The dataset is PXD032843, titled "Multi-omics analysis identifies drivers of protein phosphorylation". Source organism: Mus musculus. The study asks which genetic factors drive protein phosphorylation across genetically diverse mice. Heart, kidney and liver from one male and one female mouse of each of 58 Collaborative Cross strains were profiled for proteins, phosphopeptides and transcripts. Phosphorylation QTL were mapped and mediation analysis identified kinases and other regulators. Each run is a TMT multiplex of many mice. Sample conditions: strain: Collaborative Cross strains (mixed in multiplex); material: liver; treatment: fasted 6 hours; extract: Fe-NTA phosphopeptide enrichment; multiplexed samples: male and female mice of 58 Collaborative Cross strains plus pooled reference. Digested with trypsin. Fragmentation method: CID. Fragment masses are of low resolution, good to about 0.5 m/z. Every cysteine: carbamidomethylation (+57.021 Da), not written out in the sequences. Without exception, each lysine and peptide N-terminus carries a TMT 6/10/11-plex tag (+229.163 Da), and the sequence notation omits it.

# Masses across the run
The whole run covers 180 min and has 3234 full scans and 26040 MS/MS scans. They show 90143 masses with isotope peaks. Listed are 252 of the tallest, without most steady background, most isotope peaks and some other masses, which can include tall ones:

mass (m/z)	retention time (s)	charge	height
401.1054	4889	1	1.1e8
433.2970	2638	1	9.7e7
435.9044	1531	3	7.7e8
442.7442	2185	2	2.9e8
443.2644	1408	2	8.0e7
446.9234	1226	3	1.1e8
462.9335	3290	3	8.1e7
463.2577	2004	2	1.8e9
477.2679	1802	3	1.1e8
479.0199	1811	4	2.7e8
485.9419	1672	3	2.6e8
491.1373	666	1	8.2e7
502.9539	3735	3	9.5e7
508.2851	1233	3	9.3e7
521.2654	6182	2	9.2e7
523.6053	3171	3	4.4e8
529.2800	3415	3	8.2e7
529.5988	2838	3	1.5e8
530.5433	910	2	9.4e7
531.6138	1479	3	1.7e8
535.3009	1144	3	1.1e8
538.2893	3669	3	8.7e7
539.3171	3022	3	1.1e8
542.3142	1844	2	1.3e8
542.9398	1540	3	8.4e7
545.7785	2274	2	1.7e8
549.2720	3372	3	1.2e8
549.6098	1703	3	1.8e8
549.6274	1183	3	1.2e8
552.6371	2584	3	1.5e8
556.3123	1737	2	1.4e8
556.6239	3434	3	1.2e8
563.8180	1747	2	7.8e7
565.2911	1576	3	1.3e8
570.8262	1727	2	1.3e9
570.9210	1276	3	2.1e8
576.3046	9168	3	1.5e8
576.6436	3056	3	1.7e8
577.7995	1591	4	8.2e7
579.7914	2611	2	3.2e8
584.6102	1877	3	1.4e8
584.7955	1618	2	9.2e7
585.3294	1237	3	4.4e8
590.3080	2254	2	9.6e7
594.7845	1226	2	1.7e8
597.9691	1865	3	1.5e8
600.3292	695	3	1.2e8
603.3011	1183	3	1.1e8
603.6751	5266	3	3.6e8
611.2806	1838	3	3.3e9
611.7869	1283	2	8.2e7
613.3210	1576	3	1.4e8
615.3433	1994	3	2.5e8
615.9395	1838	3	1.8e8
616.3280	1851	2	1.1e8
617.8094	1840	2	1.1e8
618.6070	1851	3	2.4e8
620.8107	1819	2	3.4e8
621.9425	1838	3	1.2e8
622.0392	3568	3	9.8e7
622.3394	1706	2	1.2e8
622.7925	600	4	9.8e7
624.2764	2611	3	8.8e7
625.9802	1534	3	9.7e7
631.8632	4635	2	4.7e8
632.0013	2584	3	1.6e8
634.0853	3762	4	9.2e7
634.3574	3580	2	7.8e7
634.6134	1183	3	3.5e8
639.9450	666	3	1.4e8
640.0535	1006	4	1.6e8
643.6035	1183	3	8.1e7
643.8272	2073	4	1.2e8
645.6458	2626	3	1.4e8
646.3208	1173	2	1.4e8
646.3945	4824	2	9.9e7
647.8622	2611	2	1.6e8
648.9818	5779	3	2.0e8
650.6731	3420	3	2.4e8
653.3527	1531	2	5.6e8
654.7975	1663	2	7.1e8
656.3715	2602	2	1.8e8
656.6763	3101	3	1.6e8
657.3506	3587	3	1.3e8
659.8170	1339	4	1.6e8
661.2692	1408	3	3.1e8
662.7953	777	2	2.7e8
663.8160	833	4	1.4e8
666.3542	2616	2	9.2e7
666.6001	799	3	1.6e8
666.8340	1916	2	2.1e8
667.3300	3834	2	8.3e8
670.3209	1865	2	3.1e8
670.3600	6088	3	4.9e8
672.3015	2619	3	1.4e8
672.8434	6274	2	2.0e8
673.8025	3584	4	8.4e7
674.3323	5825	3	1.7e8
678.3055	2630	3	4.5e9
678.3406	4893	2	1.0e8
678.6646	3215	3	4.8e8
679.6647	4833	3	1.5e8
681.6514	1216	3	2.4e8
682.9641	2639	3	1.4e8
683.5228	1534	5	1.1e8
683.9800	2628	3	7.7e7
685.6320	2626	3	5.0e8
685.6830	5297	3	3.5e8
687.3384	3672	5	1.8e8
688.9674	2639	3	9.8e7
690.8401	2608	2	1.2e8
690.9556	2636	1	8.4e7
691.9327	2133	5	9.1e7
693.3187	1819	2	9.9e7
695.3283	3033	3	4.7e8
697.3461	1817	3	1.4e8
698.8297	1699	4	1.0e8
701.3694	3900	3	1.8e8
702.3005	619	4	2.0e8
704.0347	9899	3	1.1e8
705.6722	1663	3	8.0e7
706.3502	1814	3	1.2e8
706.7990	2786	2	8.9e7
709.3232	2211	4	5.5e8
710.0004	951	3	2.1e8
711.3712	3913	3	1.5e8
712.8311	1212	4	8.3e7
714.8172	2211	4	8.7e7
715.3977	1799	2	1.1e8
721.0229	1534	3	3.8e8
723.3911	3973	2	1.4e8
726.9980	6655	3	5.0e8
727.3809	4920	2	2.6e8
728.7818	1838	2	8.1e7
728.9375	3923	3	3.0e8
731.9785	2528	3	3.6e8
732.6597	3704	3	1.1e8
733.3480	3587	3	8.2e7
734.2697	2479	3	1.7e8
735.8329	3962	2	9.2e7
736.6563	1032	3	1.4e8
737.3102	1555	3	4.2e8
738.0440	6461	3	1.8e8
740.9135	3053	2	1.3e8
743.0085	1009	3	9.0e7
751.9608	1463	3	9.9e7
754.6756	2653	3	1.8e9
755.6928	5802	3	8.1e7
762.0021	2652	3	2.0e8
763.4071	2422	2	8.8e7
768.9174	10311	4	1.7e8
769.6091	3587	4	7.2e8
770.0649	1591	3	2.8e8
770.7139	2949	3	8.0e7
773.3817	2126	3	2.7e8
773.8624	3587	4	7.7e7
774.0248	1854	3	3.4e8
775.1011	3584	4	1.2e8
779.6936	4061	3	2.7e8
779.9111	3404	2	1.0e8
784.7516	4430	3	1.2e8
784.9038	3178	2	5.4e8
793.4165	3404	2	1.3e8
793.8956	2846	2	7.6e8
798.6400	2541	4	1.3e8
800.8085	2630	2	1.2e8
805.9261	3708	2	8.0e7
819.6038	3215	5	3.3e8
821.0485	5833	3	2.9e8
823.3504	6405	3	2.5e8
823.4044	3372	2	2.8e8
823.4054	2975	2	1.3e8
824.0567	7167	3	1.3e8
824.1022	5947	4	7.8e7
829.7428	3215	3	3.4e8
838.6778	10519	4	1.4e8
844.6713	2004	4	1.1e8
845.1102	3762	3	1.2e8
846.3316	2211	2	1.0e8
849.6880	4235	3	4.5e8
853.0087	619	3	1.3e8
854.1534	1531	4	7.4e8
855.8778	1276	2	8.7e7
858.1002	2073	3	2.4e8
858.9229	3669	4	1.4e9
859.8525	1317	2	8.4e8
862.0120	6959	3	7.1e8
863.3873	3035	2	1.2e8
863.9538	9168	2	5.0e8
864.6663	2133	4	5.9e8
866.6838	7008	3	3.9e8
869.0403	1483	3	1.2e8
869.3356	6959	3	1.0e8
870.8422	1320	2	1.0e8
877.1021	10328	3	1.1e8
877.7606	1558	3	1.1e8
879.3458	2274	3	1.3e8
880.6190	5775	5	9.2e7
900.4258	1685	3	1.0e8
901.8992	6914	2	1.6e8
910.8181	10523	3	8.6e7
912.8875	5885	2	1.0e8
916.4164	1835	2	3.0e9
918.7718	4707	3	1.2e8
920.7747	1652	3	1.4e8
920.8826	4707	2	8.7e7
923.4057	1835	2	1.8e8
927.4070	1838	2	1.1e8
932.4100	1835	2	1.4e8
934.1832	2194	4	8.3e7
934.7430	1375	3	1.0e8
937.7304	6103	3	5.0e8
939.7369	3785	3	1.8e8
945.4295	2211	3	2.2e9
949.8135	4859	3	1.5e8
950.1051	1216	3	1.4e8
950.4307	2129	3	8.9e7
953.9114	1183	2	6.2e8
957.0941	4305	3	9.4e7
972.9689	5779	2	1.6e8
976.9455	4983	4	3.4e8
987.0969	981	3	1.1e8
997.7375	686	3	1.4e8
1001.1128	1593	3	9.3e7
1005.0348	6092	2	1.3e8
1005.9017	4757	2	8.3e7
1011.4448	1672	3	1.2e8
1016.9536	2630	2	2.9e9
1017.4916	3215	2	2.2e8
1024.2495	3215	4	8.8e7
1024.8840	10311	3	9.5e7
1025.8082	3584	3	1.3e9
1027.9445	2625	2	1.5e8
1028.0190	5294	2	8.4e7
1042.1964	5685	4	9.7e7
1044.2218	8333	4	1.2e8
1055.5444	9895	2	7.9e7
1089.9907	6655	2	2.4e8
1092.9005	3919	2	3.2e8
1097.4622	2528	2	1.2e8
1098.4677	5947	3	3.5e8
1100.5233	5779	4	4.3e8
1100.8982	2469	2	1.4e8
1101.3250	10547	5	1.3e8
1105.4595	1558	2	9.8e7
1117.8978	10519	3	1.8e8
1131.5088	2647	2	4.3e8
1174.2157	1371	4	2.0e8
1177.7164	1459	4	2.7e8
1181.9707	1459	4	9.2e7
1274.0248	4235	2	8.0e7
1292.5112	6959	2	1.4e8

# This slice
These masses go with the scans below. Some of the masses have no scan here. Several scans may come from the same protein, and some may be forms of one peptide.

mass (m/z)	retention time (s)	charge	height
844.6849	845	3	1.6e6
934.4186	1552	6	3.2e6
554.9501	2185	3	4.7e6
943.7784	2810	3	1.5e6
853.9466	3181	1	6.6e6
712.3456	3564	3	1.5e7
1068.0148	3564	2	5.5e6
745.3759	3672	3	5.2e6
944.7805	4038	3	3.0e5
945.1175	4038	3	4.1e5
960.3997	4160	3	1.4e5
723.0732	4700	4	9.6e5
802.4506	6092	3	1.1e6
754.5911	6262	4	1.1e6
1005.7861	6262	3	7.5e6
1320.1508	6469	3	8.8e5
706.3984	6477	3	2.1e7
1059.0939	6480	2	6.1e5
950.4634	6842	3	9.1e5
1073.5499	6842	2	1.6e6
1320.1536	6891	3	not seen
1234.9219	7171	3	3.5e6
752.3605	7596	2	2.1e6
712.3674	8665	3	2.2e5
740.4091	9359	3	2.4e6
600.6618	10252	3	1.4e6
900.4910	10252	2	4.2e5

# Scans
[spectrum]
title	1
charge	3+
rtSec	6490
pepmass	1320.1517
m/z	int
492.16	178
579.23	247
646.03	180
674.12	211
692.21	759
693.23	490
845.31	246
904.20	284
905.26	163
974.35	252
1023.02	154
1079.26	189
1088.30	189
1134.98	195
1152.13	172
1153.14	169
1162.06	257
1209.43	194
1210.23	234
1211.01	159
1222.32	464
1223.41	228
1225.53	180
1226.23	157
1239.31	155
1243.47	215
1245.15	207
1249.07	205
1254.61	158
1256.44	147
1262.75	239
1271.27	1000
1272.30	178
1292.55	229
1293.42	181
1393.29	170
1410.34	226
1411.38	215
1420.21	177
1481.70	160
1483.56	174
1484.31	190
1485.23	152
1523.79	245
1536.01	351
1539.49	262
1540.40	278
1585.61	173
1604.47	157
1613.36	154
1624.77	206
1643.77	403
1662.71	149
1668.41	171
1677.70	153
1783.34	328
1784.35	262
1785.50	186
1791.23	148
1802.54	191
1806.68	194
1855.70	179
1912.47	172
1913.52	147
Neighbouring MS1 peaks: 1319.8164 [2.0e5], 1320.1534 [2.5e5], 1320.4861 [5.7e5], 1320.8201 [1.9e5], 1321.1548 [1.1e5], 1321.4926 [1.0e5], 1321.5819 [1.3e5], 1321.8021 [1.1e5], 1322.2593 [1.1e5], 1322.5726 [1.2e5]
First choice: VYSLPDGTFS[+79.9663]S[+79.9663]EEDEEDEEEEEEEEEEEET picked at isotope +1
Probability: 0.40
Next best: VYSLPDGT[+79.9663]FSS[+79.9663]EEDEEDEEEEEEEEEEEET picked at isotope +1 0.25; VYSLPDGT[+79.9663]FS[+79.9663]SEEDEEDEEEEEEEEEEEET picked at isotope +1 0.20; other 0.15
From: Eukaryotic translation initiation factor 3 subunit D (Eif3d, O70194), if the peptide is right
Fragment annotation for the leading candidate:
692.21	b4
1783.34	y14
904.20	b6
1540.40	y12 iso1
1784.35	y14 iso1
1539.49	y12
974.35	b15-H3PO4++
579.23	b3
1210.23	b18++
1410.34	y11
1411.38	y11 iso1
1209.43	b9
1088.30	b16++
1225.53	b19-H3PO4++
492.16	b2
1483.56	b23-H3PO4++
1152.13	y9
1912.47	y15
1668.41	y13
905.26	b6 iso1
1023.02	y8 or b15++
1913.52	y15 iso1

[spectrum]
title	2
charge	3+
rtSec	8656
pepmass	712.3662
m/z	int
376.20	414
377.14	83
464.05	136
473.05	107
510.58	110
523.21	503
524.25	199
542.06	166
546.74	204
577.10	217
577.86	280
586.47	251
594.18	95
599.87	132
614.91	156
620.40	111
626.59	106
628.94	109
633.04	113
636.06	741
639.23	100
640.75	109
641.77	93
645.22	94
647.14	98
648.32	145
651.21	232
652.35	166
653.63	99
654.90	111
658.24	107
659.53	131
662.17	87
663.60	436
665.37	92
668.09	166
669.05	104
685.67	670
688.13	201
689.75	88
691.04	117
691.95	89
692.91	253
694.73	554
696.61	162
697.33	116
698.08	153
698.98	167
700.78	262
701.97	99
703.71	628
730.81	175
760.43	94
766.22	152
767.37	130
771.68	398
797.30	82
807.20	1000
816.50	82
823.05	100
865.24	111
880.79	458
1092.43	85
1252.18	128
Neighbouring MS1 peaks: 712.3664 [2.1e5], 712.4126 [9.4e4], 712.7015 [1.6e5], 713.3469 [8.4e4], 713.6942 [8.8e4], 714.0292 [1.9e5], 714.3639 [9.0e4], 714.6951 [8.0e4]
First choice: SAPDFT[+79.9663]ATAVVDGAFK
Probability: 0.55
Next best: SAPDFTAT[+79.9663]AVVDGAFK 0.25; S[+79.9663]APDFTATAVVDGAFK 0.15
From: Peroxiredoxin-2 (Prdx2, Q61171)
Fragment annotation for the leading candidate:
807.20	b14++
636.06	b10++
685.67	b11++
694.73	y11++
523.21	y2
880.79	b15++
376.20	y1
771.68	b13++
651.21	y4
524.25	y2 iso1
766.22	y5
865.24	y6 or y14-H2O++
594.18	y3
377.14	y1 iso1

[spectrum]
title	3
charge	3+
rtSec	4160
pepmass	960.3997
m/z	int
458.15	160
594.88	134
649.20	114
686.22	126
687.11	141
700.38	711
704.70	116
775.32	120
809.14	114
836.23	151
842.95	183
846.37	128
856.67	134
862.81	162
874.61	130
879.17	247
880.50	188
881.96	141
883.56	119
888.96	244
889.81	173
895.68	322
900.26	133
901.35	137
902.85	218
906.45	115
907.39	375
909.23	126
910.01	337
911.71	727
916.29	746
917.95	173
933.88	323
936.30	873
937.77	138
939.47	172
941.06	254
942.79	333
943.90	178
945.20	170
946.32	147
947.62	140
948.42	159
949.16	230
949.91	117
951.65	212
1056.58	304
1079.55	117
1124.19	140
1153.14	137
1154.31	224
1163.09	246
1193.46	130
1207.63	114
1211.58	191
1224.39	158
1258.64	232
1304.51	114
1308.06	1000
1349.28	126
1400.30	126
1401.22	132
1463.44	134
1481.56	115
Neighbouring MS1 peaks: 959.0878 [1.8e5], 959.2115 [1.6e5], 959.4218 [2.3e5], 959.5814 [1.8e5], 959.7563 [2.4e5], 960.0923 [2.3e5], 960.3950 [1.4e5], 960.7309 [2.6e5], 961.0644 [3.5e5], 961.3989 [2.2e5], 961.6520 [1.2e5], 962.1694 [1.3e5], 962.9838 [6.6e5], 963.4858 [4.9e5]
First choice: unassigned

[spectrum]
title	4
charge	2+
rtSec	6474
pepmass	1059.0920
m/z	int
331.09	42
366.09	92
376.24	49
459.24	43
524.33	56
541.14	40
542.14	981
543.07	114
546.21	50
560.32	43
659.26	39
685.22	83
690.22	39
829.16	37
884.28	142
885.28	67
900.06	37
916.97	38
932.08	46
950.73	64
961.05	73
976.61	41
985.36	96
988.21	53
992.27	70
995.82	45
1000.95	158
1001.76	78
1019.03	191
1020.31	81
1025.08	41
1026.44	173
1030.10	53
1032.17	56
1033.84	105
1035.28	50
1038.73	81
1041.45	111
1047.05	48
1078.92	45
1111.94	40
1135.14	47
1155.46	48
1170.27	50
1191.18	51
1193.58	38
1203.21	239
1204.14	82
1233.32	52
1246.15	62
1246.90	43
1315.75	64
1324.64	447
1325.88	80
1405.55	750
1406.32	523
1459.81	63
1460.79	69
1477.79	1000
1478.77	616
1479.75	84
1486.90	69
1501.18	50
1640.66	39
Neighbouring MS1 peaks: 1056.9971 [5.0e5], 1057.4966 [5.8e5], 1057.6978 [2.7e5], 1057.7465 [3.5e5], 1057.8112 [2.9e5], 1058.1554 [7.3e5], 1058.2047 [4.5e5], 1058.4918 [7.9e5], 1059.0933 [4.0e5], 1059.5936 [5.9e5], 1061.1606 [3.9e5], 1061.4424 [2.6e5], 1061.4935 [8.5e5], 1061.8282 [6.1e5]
First choice: TQTPPLGQT[+79.9663]PQLGLK
Probability: 0.85
Next best: TQT[+79.9663]PPLGQTPQLGLK 0.10
From: Eukaryotic translation initiation factor 4 gamma 2 (Eif4g2, Q62448)
Fragment annotation for the leading candidate:
542.14	b3-H2O
884.28	y6
543.07	b3-H2O iso1
1460.79	y11
885.28	y6 iso1
1459.81	y12-H3PO4
546.21	y3
376.24	y1
459.24	b2
560.32	b3
331.09	b1
1193.58	y8

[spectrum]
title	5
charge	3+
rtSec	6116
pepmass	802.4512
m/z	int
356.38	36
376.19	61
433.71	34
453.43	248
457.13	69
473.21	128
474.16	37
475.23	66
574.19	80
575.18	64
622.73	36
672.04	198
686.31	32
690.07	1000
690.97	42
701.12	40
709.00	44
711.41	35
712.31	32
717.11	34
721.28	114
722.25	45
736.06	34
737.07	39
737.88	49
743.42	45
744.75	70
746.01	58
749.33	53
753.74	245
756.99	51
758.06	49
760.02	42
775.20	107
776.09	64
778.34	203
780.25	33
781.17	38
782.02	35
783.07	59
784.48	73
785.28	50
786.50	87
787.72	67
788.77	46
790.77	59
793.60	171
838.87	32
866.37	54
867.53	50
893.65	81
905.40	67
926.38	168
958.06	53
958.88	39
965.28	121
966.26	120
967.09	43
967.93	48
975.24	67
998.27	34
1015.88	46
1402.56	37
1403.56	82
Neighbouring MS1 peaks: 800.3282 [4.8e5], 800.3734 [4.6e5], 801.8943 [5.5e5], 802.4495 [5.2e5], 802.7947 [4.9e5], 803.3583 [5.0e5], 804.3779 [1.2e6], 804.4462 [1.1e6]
First choice: NLPPSGAVPVTGT[+79.9663]PPHVVK
Probability: 0.80
Next best: NLPPSGAVPVT[+79.9663]GTPPHVVK 0.20
From: Ras GTPase-activating protein-binding protein 1 (G3bp1, P97855)
Fragment annotation for the leading candidate:
453.43	y6++
778.34	b6-NH3
672.04	y11-H3PO4++ or y10++
926.38	y16++
965.28	b8
457.13	b2
905.40	y6
475.23	y2
376.19	y1
866.37	b7
756.99	y13-H3PO4++
1402.56	b13-H3PO4
711.41	y4

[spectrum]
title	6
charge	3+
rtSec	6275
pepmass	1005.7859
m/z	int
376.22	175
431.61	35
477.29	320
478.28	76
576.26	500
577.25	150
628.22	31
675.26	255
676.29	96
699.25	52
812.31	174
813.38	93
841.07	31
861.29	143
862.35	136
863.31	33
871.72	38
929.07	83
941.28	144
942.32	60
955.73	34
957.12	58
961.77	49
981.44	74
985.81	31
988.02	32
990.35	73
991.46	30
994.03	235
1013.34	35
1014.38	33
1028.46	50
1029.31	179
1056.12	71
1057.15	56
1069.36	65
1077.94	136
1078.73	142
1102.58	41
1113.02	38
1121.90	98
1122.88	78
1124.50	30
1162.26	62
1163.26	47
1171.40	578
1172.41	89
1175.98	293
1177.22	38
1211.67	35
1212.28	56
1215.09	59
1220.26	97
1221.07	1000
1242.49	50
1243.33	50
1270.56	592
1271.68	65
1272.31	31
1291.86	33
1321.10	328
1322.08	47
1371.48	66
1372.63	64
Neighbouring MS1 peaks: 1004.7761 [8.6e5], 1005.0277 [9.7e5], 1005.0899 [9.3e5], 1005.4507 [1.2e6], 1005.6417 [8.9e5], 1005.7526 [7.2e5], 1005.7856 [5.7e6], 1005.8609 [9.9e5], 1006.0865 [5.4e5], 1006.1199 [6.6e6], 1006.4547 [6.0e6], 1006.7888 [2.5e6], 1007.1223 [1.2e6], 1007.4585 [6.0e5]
First choice: GPDEAIEDGEEGS[+79.9663]EDDAEWVVTK
Probability: 0.99
Next best: -
From: EH domain-containing protein 2 (Ehd2, Q8BH64)
Fragment annotation:
1171.40	b20-H3PO4++ or b19++
576.26	y3
477.29	y2
675.26	y4
376.22	y1
812.31	b6
577.25	y3 iso1
941.28	b7
861.29	y5
1077.94	b18++
1121.90	b19-H3PO4++
1220.26	b20++
676.29	y4 iso1
813.38	b6 iso1
929.07	b16-H3PO4++
478.28	y2 iso1
990.35	y6
1371.48	b11
1372.63	b11 iso1
942.32	b7 iso1
699.25	b5
1242.49	b10
1102.58	y17++
1013.34	b17++
628.22	b4
991.46	y6 iso1

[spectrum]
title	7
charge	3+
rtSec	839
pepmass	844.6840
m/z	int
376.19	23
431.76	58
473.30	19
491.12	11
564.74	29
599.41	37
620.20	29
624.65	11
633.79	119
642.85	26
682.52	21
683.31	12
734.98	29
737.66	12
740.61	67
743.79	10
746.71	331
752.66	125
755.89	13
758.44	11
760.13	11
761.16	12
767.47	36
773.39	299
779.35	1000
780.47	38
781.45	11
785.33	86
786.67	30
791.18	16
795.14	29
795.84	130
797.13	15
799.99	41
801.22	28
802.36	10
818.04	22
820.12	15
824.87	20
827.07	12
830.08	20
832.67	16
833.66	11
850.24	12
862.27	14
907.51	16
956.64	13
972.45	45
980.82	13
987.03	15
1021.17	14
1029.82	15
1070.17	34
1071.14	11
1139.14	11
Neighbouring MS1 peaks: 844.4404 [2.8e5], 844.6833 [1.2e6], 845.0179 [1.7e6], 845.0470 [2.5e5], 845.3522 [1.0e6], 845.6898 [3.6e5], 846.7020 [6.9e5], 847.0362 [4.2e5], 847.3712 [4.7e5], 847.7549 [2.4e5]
First choice: KCDHES[+79.9663]S[+79.9663]PGT[+79.9663]DEDK
Probability: 0.95
Next best: -
From: Peptidyl-prolyl cis-trans isomerase G (Ppig, A2AR02)
Fragment annotation:
431.76	b3++
599.41	b6-H3PO4++
767.47	y10++
786.67	y11-H3PO4++
620.20	y3
564.74	b5++
376.19	y1
818.04	y5-H3PO4
682.52	b7-H3PO4++

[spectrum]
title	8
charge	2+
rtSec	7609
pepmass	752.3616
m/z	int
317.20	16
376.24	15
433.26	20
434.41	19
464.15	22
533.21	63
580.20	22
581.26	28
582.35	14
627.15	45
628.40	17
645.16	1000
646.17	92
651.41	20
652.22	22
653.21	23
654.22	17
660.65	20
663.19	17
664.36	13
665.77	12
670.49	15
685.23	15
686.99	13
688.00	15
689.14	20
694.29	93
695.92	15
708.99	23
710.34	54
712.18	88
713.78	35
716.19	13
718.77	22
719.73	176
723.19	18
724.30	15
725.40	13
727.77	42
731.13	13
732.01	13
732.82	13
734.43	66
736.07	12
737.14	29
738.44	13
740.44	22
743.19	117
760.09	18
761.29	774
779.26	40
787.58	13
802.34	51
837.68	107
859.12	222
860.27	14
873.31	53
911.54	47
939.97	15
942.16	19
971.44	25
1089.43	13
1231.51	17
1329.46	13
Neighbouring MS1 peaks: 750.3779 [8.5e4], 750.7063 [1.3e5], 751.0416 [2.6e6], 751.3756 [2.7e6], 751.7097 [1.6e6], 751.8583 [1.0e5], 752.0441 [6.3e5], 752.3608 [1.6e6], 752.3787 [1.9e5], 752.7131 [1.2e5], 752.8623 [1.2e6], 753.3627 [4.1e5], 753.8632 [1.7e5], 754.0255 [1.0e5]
First choice: SFS[+79.9663]LDPLMER
Probability: 0.99
Next best: -
From: Tensin-2 (Tns2, Q8CGB6)
Fragment annotation:
645.16	y5
761.29	b5-H3PO4
859.12	b5
533.21	b3-H3PO4
873.31	y7
627.15	y5-H2O
971.44	b7-H3PO4
464.15	b2
1231.51	b9-H3PO4
860.27	b5 iso1
1089.43	y9-H3PO4

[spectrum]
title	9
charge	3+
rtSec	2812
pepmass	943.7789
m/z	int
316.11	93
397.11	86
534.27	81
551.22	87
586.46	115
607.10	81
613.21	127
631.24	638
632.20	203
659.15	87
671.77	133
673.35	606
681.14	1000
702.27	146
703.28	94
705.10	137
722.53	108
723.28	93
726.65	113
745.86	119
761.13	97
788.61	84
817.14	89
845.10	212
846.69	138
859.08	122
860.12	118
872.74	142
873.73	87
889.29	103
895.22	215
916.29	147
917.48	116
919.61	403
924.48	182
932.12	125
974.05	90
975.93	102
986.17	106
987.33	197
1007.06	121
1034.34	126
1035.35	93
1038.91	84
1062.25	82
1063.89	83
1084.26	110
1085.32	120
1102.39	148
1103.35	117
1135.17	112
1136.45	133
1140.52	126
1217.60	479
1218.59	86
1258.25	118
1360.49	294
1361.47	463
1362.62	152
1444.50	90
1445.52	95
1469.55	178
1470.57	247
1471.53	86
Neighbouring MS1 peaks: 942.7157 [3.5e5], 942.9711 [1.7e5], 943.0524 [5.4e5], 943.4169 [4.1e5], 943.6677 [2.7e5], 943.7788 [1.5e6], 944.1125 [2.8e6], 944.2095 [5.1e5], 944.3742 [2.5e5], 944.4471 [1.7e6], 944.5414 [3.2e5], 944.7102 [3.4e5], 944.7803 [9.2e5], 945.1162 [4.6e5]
First choice: S[+79.9663]PGPGPGPGAGAGAEPGATGGSSHFISSR
Probability: 0.90
Next best: -
From: ATPase family, AAA domain containing 2B (Atad2b, E9Q166)
Fragment annotation:
681.14	y14++
1360.49	y14
845.10	y18++
1469.55	b15
705.10	b5
1034.34	y10
859.08	b7
1084.26	b10
986.17	y22++
889.29	b19-H2O++
1035.35	y10 iso1
551.22	b3
397.11	b1

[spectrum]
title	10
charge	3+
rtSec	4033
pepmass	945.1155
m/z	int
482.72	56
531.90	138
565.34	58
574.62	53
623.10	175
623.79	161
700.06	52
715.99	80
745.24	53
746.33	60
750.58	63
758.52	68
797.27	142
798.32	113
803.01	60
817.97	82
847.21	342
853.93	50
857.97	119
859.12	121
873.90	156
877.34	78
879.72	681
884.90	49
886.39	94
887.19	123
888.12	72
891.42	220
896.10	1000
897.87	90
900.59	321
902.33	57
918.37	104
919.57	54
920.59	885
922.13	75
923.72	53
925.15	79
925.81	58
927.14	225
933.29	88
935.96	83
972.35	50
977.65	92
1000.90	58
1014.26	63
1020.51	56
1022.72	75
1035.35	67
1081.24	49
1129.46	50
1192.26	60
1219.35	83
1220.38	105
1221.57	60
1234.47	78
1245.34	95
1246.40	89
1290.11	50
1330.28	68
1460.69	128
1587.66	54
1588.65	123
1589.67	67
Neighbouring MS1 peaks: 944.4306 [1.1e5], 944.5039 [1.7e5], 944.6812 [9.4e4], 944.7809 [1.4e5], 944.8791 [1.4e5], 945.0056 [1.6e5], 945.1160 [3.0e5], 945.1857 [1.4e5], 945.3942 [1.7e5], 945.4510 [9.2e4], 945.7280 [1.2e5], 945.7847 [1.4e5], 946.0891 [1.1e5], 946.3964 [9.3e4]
First choice: QETQSPTMSPLASPPSS[+79.9663]PPHYQR picked at isotope +1
Probability: 0.55
Next best: QETQSPTMSPLASPPS[+79.9663]SPPHYQR picked at isotope +1 0.10; other 0.35
From: RalBP1-associated Eps domain-containing protein 2 (Reps2, Q80XA6), if the peptide is right
Fragment annotation for the leading candidate:
900.59	b6
891.42	b15++
623.10	y10++
797.27	y6
1245.34	y10
1246.40	y10 iso1
1219.35	b9
1234.47	y11-H3PO4
482.72	y7++
1587.66	b13
700.06	y5

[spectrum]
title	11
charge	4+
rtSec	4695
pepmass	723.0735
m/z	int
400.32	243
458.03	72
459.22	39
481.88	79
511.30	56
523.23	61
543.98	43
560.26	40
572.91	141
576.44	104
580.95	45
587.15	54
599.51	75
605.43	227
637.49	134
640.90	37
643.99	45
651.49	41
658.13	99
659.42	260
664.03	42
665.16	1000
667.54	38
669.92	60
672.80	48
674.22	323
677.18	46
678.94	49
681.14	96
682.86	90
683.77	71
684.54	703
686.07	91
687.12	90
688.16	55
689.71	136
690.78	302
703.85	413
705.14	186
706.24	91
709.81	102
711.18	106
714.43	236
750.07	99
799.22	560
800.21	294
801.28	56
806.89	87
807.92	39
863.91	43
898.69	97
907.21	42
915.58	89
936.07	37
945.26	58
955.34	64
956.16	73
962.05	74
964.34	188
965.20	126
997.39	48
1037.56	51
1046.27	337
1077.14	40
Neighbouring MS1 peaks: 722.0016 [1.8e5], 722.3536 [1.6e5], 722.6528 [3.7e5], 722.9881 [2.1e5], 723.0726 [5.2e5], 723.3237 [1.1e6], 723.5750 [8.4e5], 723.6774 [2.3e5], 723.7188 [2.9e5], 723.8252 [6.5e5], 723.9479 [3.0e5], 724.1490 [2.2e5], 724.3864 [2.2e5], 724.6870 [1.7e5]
First choice: S[+79.9663]FSVEREPQENNSNYPDEPWR
Probability: 0.45
Next best: SFS[+79.9663]VEREPQENNSNYPDEPWR 0.45; SFSVEREPQENNS[+79.9663]NYPDEPWR 0.05
From: RalBP1-associated Eps domain-containing protein 2 (Reps2, Q80XA6)
Fragment annotation for the leading candidate:
799.22	y6
1046.27	b15++
800.21	y6 iso1
400.32	y6++
964.34	b14++
750.07	b10++
915.58	b14-H3PO4++
806.89	b11++
587.15	y4
863.91	b12++

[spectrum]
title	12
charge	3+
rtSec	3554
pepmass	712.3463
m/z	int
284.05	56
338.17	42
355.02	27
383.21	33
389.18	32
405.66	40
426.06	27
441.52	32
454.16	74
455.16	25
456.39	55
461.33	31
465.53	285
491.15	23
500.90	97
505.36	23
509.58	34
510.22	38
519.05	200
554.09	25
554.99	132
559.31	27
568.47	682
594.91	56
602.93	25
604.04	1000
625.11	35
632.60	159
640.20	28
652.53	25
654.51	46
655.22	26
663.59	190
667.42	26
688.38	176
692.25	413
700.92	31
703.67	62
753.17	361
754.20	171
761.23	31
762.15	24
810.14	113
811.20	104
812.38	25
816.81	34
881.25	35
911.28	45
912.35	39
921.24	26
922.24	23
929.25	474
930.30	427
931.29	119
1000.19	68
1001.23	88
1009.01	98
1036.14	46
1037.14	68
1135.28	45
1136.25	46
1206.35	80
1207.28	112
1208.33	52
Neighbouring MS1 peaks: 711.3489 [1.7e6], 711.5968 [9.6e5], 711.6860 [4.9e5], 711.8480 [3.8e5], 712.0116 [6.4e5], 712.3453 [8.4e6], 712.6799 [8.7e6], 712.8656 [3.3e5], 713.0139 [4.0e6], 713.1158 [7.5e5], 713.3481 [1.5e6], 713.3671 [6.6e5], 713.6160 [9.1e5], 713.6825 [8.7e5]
First choice: STS[+79.9663]PAPADVAPAQEDLRT
Probability: 0.75
Next best: S[+79.9663]TSPAPADVAPAQEDLRT 0.10; ST[+79.9663]SPAPADVAPAQEDLRT 0.05
From: Ras GTPase-activating protein-binding protein 1 (G3bp1, P97855)
Fragment annotation for the leading candidate:
604.04	b10++
568.47	b9++
929.25	y8
692.25	y13++
753.17	b5
465.53	y8++
519.05	b9-H3PO4++
754.20	b5 iso1
554.99	b10-H3PO4++
810.14	y16-H3PO4++
500.90	y9++
1206.35	b10
1036.14	b8
911.28	y8-H2O
1135.28	b9
881.25	b16-H3PO4++
389.18	y3
761.23	y6
921.24	b7
655.22	b5-H3PO4

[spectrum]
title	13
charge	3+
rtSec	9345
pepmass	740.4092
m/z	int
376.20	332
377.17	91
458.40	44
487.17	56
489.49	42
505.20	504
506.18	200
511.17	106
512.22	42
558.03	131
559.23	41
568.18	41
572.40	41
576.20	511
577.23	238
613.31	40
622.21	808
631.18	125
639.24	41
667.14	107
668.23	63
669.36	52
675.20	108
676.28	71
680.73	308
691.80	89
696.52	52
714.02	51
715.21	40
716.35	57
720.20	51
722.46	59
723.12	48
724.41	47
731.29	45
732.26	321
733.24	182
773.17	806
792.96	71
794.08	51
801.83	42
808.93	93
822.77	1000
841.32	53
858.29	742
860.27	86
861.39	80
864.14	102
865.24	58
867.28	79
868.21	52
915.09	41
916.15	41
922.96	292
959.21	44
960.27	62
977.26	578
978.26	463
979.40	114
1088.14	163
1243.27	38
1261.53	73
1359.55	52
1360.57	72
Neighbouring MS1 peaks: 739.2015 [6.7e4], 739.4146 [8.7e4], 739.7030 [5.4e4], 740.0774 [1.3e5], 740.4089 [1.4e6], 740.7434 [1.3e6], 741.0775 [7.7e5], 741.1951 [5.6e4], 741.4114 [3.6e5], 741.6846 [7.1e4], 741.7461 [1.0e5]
First choice: LS[+79.9663]PGEALPSVVQGVAEK
Probability: 0.98
Next best: -
From: Tensin-2 (Tns2, Q8CGB6)
Fragment annotation:
822.77	b14++
622.21	y10++
773.17	b13++ or b14-H3PO4++
858.29	b15++
977.26	b7
576.20	y3
505.20	y2
376.20	y1
732.26	y5
680.73	b11++
922.96	b16++
577.23	y3 iso1
506.18	y2 iso1
733.24	y5 iso1
558.03	y3-H2O
631.18	b11-H3PO4++ or b10++
675.20	y4
864.14	b6
808.93	b15-H3PO4++
377.17	y1 iso1
860.27	y6
1261.53	b11-H3PO4
865.24	b6 iso1
487.17	y2-H2O
1359.55	b11
714.02	y12++

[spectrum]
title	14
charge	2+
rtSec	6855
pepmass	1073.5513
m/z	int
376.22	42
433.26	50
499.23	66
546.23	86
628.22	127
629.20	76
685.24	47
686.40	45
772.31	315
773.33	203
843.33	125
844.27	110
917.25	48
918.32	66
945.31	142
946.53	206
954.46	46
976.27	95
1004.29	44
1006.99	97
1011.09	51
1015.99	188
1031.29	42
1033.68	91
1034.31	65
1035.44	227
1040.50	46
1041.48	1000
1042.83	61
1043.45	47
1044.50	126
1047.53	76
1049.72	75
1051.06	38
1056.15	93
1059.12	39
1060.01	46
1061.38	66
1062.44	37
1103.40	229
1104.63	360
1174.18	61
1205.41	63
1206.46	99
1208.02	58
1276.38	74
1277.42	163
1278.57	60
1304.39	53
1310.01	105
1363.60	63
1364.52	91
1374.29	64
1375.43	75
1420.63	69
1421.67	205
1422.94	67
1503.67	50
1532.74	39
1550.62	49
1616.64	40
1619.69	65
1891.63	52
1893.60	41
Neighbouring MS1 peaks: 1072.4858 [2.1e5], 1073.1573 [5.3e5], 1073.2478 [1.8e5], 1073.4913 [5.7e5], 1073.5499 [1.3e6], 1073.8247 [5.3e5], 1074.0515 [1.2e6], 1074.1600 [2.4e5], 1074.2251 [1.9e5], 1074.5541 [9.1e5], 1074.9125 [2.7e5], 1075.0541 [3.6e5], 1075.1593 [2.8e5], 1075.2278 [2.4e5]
First choice: SLS[+79.9663]EGPYPYAPELGK
Probability: 0.50
Next best: S[+79.9663]LSEGPYPYAPELGK 0.45
From: Tensin-2 (Tns2, Q8CGB6)
Fragment annotation for the leading candidate:
772.31	y5
1103.40	y8
773.33	y5 iso1
945.31	b7-H3PO4
628.22	b4-H3PO4
843.33	y6
546.23	y3
1276.38	b10-H3PO4
1420.63	y11
499.23	b3-H3PO4
1205.41	b9-H3PO4
1363.60	y10
433.26	y2
1043.45	b7
685.24	b5-H3PO4
376.22	y1
1532.74	y12-NH3

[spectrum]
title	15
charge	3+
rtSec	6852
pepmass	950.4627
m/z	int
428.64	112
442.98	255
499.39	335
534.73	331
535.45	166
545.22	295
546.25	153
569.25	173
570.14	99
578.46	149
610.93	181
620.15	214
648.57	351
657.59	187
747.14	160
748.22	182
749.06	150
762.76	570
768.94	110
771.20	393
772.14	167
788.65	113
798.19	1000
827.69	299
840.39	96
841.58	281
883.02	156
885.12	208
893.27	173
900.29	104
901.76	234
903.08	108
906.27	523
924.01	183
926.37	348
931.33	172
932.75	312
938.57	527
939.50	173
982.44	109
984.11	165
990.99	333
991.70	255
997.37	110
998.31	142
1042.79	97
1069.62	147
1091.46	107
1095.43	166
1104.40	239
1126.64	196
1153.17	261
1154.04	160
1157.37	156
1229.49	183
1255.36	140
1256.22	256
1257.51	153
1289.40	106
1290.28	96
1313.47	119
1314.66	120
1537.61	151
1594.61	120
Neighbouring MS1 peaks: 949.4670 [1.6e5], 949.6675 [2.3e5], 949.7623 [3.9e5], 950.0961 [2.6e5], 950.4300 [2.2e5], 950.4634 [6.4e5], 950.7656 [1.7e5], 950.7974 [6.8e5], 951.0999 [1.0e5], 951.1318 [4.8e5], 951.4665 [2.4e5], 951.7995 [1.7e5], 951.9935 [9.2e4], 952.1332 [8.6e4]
First choice: YPLSGHLASTGPLASTES[+79.9663]PEPSWR
Probability: 0.95
Next best: -
From: Tensin-2 (Tns2, Q8CGB6)
Fragment annotation:
798.19	b14++
762.76	b13++
938.57	y7
771.20	y6
499.39	b7++
990.99	b18-H3PO4++
534.73	b8++
545.22	y4
841.58	b15++
1153.17	b20++
442.98	b6++
657.59	b11++
1229.49	y23++
748.22	y14-H3PO4++
939.50	y7 iso1
772.14	y6 iso1
747.14	b5
1157.37	y10-H3PO4
578.46	b9++
1255.36	y10
1594.61	b14
1314.66	b11 iso1
1313.47	b11
768.94	y13++
997.37	b7
1289.40	b23-H3PO4++
840.39	y7-H3PO4

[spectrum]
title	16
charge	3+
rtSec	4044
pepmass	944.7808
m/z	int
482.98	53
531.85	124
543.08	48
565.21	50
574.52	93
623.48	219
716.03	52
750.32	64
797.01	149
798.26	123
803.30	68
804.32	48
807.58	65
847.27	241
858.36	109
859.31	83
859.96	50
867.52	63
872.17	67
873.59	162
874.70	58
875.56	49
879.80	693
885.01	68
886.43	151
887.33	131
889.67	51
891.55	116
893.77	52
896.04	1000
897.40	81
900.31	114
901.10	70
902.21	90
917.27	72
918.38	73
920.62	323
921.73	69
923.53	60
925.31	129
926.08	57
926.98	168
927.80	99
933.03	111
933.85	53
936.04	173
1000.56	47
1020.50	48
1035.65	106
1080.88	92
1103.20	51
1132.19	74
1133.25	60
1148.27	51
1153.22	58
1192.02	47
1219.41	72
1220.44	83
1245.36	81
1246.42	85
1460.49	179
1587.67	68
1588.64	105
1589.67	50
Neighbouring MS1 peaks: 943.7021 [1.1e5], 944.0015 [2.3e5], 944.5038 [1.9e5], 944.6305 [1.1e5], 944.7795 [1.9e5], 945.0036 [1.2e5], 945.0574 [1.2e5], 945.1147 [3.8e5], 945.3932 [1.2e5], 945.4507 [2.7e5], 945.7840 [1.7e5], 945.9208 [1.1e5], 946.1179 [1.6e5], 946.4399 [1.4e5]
First choice: QETQSPTMSPLASPPSS[+79.9663]PPHYQR
Probability: 0.75
Next best: QETQSPTMSPLASPPS[+79.9663]SPPHYQR 0.10; other 0.15
From: RalBP1-associated Eps domain-containing protein 2 (Reps2, Q80XA6)
Fragment annotation for the leading candidate:
623.48	y10++
891.55	b15++
900.31	b6
1245.36	y10
1219.41	b9
803.30	b5
1587.67	b13
807.58	y14++
867.52	y16-H3PO4++

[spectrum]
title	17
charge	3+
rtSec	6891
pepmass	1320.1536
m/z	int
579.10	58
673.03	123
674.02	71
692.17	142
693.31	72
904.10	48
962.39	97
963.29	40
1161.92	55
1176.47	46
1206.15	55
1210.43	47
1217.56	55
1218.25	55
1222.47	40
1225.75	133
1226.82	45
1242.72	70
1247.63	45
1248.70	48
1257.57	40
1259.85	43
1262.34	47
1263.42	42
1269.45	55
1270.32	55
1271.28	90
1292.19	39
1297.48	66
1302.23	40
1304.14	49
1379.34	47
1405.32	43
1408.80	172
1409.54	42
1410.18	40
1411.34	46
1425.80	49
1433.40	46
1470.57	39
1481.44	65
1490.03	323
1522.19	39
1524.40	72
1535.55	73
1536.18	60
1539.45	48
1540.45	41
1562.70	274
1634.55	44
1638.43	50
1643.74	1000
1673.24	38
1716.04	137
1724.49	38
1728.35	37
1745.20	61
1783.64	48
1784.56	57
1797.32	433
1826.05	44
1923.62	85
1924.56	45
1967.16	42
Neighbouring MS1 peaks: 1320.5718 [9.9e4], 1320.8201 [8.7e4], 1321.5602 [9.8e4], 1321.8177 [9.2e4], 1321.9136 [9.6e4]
First choice: VYSLPDGTFS[+79.9663]S[+79.9663]EEDEEDEEEEEEEEEEEET picked at isotope +1
Probability: 0.15
Next best: VYSLPDGT[+79.9663]FSS[+79.9663]EEDEEDEEEEEEEEEEEET picked at isotope +1 0.15; VYSLPDGT[+79.9663]FS[+79.9663]SEEDEEDEEEEEEEEEEEET picked at isotope +1 0.15; other 0.55
From: Eukaryotic translation initiation factor 3 subunit D (Eif3d, O70194), if the peptide is right
Fragment annotation for the leading candidate:
1490.03	y23-H2O++
692.17	b4
1225.75	b19-H3PO4++
693.31	b4 iso1
1539.45	y12
1540.45	y12 iso1

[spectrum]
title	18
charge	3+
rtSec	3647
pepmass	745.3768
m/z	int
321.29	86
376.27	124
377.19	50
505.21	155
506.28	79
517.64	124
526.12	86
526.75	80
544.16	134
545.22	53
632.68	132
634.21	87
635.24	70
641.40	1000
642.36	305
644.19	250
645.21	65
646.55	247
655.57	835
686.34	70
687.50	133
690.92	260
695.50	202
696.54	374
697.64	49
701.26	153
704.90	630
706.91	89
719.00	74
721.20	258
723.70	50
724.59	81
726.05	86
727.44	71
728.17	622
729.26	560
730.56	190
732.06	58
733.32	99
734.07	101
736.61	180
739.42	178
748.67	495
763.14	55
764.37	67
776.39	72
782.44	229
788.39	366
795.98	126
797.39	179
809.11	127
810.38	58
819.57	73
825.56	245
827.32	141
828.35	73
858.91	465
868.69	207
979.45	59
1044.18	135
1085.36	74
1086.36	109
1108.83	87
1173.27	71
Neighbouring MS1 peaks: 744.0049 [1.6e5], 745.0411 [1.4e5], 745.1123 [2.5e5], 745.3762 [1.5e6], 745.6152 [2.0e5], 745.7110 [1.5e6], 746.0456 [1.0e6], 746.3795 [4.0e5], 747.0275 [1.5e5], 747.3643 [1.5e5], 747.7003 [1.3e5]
First choice: AEVDGSLSDS[+79.9663]HVSPPAK
Probability: 0.55
Next best: AEVDGSLS[+79.9663]DSHVSPPAK 0.35
From: ATPase family, AAA domain containing 2B (Atad2b, E9Q166)
Fragment annotation for the leading candidate:
641.40	y4
655.57	b11-H3PO4++
728.17	y5
748.67	b13-H3PO4++
788.39	b6
642.36	y4 iso1
644.19	b4
797.39	b13++
739.42	precursor-H2O+++
701.26	b5
827.32	y6
544.16	y3
795.98	y13++
376.27	y1
321.29	y4++
1085.36	b9-H2O
828.35	y6 iso1
645.21	b4 iso1
810.38	y6-NH3
545.22	y3 iso1
723.70	y11++

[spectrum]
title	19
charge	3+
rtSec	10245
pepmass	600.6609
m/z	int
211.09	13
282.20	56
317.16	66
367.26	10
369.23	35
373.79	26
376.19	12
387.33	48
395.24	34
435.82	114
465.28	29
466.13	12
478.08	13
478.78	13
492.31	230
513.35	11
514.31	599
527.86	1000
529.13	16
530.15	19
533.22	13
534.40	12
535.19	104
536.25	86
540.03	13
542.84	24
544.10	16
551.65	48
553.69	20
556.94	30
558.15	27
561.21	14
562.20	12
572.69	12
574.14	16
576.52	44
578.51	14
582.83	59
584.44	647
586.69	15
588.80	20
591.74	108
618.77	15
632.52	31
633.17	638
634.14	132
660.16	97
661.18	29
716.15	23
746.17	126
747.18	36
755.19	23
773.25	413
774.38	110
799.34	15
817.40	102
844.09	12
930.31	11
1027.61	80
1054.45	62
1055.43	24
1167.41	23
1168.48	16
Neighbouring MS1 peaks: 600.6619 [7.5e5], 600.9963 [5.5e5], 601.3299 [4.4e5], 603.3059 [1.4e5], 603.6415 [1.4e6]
First choice: AMEVLPLALPS[+79.9663]PPR
Probability: 0.99
Next best: -
From: ATPase family, AAA domain containing 2B (Atad2b, E9Q166)
Fragment annotation:
527.86	b8++
584.44	b9++
633.17	y5
514.31	y9++
773.25	b5
492.31	b7++
634.14	y5 iso1
746.17	y6
435.82	b6++
774.38	b5 iso1
535.19	y5-H3PO4
817.40	y7
660.16	b4
1027.61	y9
317.16	y5++
1054.45	b8
747.18	y6 iso1
369.23	y3
661.18	b4 iso1
465.28	y9-H3PO4++
373.79	y6++
1055.43	b8 iso1
1167.41	b9
1168.48	b9 iso1

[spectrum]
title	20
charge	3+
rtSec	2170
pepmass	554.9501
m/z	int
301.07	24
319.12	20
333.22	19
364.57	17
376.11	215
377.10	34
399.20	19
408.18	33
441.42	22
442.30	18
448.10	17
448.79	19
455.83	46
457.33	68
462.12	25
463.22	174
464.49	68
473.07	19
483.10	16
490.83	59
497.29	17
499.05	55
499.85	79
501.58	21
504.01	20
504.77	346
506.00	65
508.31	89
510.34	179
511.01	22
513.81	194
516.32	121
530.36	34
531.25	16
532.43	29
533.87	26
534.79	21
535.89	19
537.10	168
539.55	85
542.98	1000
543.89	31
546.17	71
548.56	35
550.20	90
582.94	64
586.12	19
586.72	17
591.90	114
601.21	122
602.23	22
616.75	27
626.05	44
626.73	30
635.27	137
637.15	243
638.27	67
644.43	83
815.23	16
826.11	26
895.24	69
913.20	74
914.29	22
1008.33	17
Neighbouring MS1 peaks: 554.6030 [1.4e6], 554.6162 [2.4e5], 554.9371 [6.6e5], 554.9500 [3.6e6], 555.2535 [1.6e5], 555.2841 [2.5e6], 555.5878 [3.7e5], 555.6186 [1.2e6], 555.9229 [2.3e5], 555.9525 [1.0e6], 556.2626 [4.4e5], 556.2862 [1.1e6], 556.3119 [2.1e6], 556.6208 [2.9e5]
First choice: T[+79.9663]VSDNSLSSSK
Probability: 0.50
Next best: TVS[+79.9663]DNSLSSSK 0.45
From: Formin-binding protein 1 (Fnbp1, Q80TY0)
Fragment annotation for the leading candidate:
504.77	b7-H2O++
637.15	y4
376.11	y1
513.81	b7++
463.22	y2
635.27	b10-H2O++
601.21	b9++
591.90	b9-H2O++
550.20	y3
508.31	b8-H3PO4++
644.43	b10++
913.20	b6
895.24	b6-H2O
638.27	y4 iso1
377.10	y1 iso1
408.18	b6-H3PO4++
626.73	y10++
533.87	y8++
914.29	b6 iso1
319.12	y4++
815.23	b6-H3PO4

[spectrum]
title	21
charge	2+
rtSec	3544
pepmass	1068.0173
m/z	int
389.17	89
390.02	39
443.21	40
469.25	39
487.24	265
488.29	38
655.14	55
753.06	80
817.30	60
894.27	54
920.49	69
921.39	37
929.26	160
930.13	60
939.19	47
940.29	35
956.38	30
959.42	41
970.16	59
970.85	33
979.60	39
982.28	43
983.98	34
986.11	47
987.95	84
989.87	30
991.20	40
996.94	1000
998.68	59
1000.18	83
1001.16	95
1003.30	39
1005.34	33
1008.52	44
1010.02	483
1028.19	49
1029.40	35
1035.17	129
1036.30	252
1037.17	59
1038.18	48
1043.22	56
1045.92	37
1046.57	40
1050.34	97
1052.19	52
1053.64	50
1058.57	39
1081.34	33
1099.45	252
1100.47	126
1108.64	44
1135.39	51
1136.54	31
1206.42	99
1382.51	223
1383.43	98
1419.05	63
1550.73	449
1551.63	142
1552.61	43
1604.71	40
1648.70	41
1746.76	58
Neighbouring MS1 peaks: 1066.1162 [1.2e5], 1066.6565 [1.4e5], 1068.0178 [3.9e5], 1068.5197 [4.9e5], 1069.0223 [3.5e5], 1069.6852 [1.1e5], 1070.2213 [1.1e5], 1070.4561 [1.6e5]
First choice: STS[+79.9663]PAPADVAPAQEDLRT
Probability: 0.75
Next best: S[+79.9663]TSPAPADVAPAQEDLRT 0.10; other 0.15
From: Ras GTPase-activating protein-binding protein 1 (G3bp1, P97855)
Fragment annotation for the leading candidate:
1550.73	y15
487.24	b3-H3PO4 or y4-NH3
1036.30	b8
1099.45	y10
1382.51	y13
929.26	y8
1551.63	y15 iso1
1100.47	y10 iso1
1206.42	b10
1383.43	y13 iso1
389.17	y3
1000.18	y9
753.06	b5
930.13	y8 iso1
1037.17	b8 iso1
1746.76	b15
655.14	b5-H3PO4
1135.39	b9
1108.64	b10-H3PO4
982.28	y9-H2O
1648.70	b15-H3PO4
959.42	b17-H3PO4++
1081.34	y10-H2O
1136.54	b9 iso1

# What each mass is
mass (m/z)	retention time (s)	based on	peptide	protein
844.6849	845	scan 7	KCDHES[+79.9663]S[+79.9663]PGT[+79.9663]DEDK	Ppig
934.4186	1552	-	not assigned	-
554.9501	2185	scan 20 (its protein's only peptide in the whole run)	T[+79.9663]VSDNSLSSSK (site uncertain)	Fnbp1 (rests on one peptide)
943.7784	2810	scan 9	S[+79.9663]PGPGPGPGAGAGAEPGATGGSSHFISSR	Atad2b
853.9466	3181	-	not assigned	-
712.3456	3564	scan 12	STS[+79.9663]PAPADVAPAQEDLRT (site uncertain)	G3bp1
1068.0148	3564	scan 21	STS[+79.9663]PAPADVAPAQEDLRT (site uncertain)	G3bp1
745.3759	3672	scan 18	AEVDGSLSDS[+79.9663]HVSPPAK (site uncertain)	Atad2b
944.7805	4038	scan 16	QETQSPTMSPLASPPSS[+79.9663]PPHYQR (site uncertain)	Reps2
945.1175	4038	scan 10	QETQSPTMSPLASPPSS[+79.9663]PPHYQR picked at isotope +1 (uncertain)	Reps2, if the peptide is right
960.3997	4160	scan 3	not assigned	-
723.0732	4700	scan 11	S[+79.9663]FSVEREPQENNSNYPDEPWR (site uncertain)	Reps2
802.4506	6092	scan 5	NLPPSGAVPVTGT[+79.9663]PPHVVK (site uncertain)	G3bp1
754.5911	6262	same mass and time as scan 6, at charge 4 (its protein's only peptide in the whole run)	GPDEAIEDGEEGS[+79.9663]EDDAEWVVTK	Ehd2 (rests on one peptide)
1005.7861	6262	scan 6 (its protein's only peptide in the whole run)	GPDEAIEDGEEGS[+79.9663]EDDAEWVVTK	Ehd2 (rests on one peptide)
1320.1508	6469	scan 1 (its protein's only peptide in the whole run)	VYSLPDGTFS[+79.9663]S[+79.9663]EEDEEDEEEEEEEEEEEET picked at isotope +1 (only a guess)	Eif3d, if the peptide is right (rests on one peptide)
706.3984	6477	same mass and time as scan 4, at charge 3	TQTPPLGQT[+79.9663]PQLGLK (site uncertain)	Eif4g2
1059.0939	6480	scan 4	TQTPPLGQT[+79.9663]PQLGLK (site uncertain)	Eif4g2
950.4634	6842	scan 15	YPLSGHLASTGPLASTES[+79.9663]PEPSWR	Tns2
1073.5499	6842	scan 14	SLS[+79.9663]EGPYPYAPELGK (site uncertain)	Tns2
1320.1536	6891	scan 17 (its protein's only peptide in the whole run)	VYSLPDGTFS[+79.9663]S[+79.9663]EEDEEDEEEEEEEEEEEET picked at isotope +1 (only a guess)	Eif3d, if the peptide is right (rests on one peptide)
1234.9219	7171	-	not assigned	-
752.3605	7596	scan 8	SFS[+79.9663]LDPLMER	Tns2
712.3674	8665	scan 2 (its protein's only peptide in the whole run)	SAPDFT[+79.9663]ATAVVDGAFK (site uncertain)	Prdx2 (rests on one peptide)
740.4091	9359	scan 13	LS[+79.9663]PGEALPSVVQGVAEK	Tns2
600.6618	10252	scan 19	AMEVLPLALPS[+79.9663]PPR	Atad2b
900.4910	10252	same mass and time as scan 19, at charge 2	AMEVLPLALPS[+79.9663]PPR	Atad2b

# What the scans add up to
- Scans 5, 12 and 21: 2 peptides of Ras GTPase-activating protein-binding protein 1 (G3bp1, P97855). These scans cover residues 229-246 and 256-274 of its 465 residues.
- Scans 8, 13, 14 and 15: 4 peptides of Tensin-2 (Tns2, Q8CGB6). These scans cover residues 118-127, 646-660, 857-880 and 940-956 of its 1400 residues.
- Scans 9, 18 and 19: 3 peptides of ATPase family, AAA domain containing 2B (Atad2b, E9Q166). These scans cover residues 16-44, 73-89 and 931-944 of its 1460 residues.
- Scans 11 and 16: 2 peptides of RalBP1-associated Eps domain-containing protein 2 (Reps2, Q80XA6). These scans cover residues 169-191 and 243-263 of its 647 residues. Scan 10 may belong here too.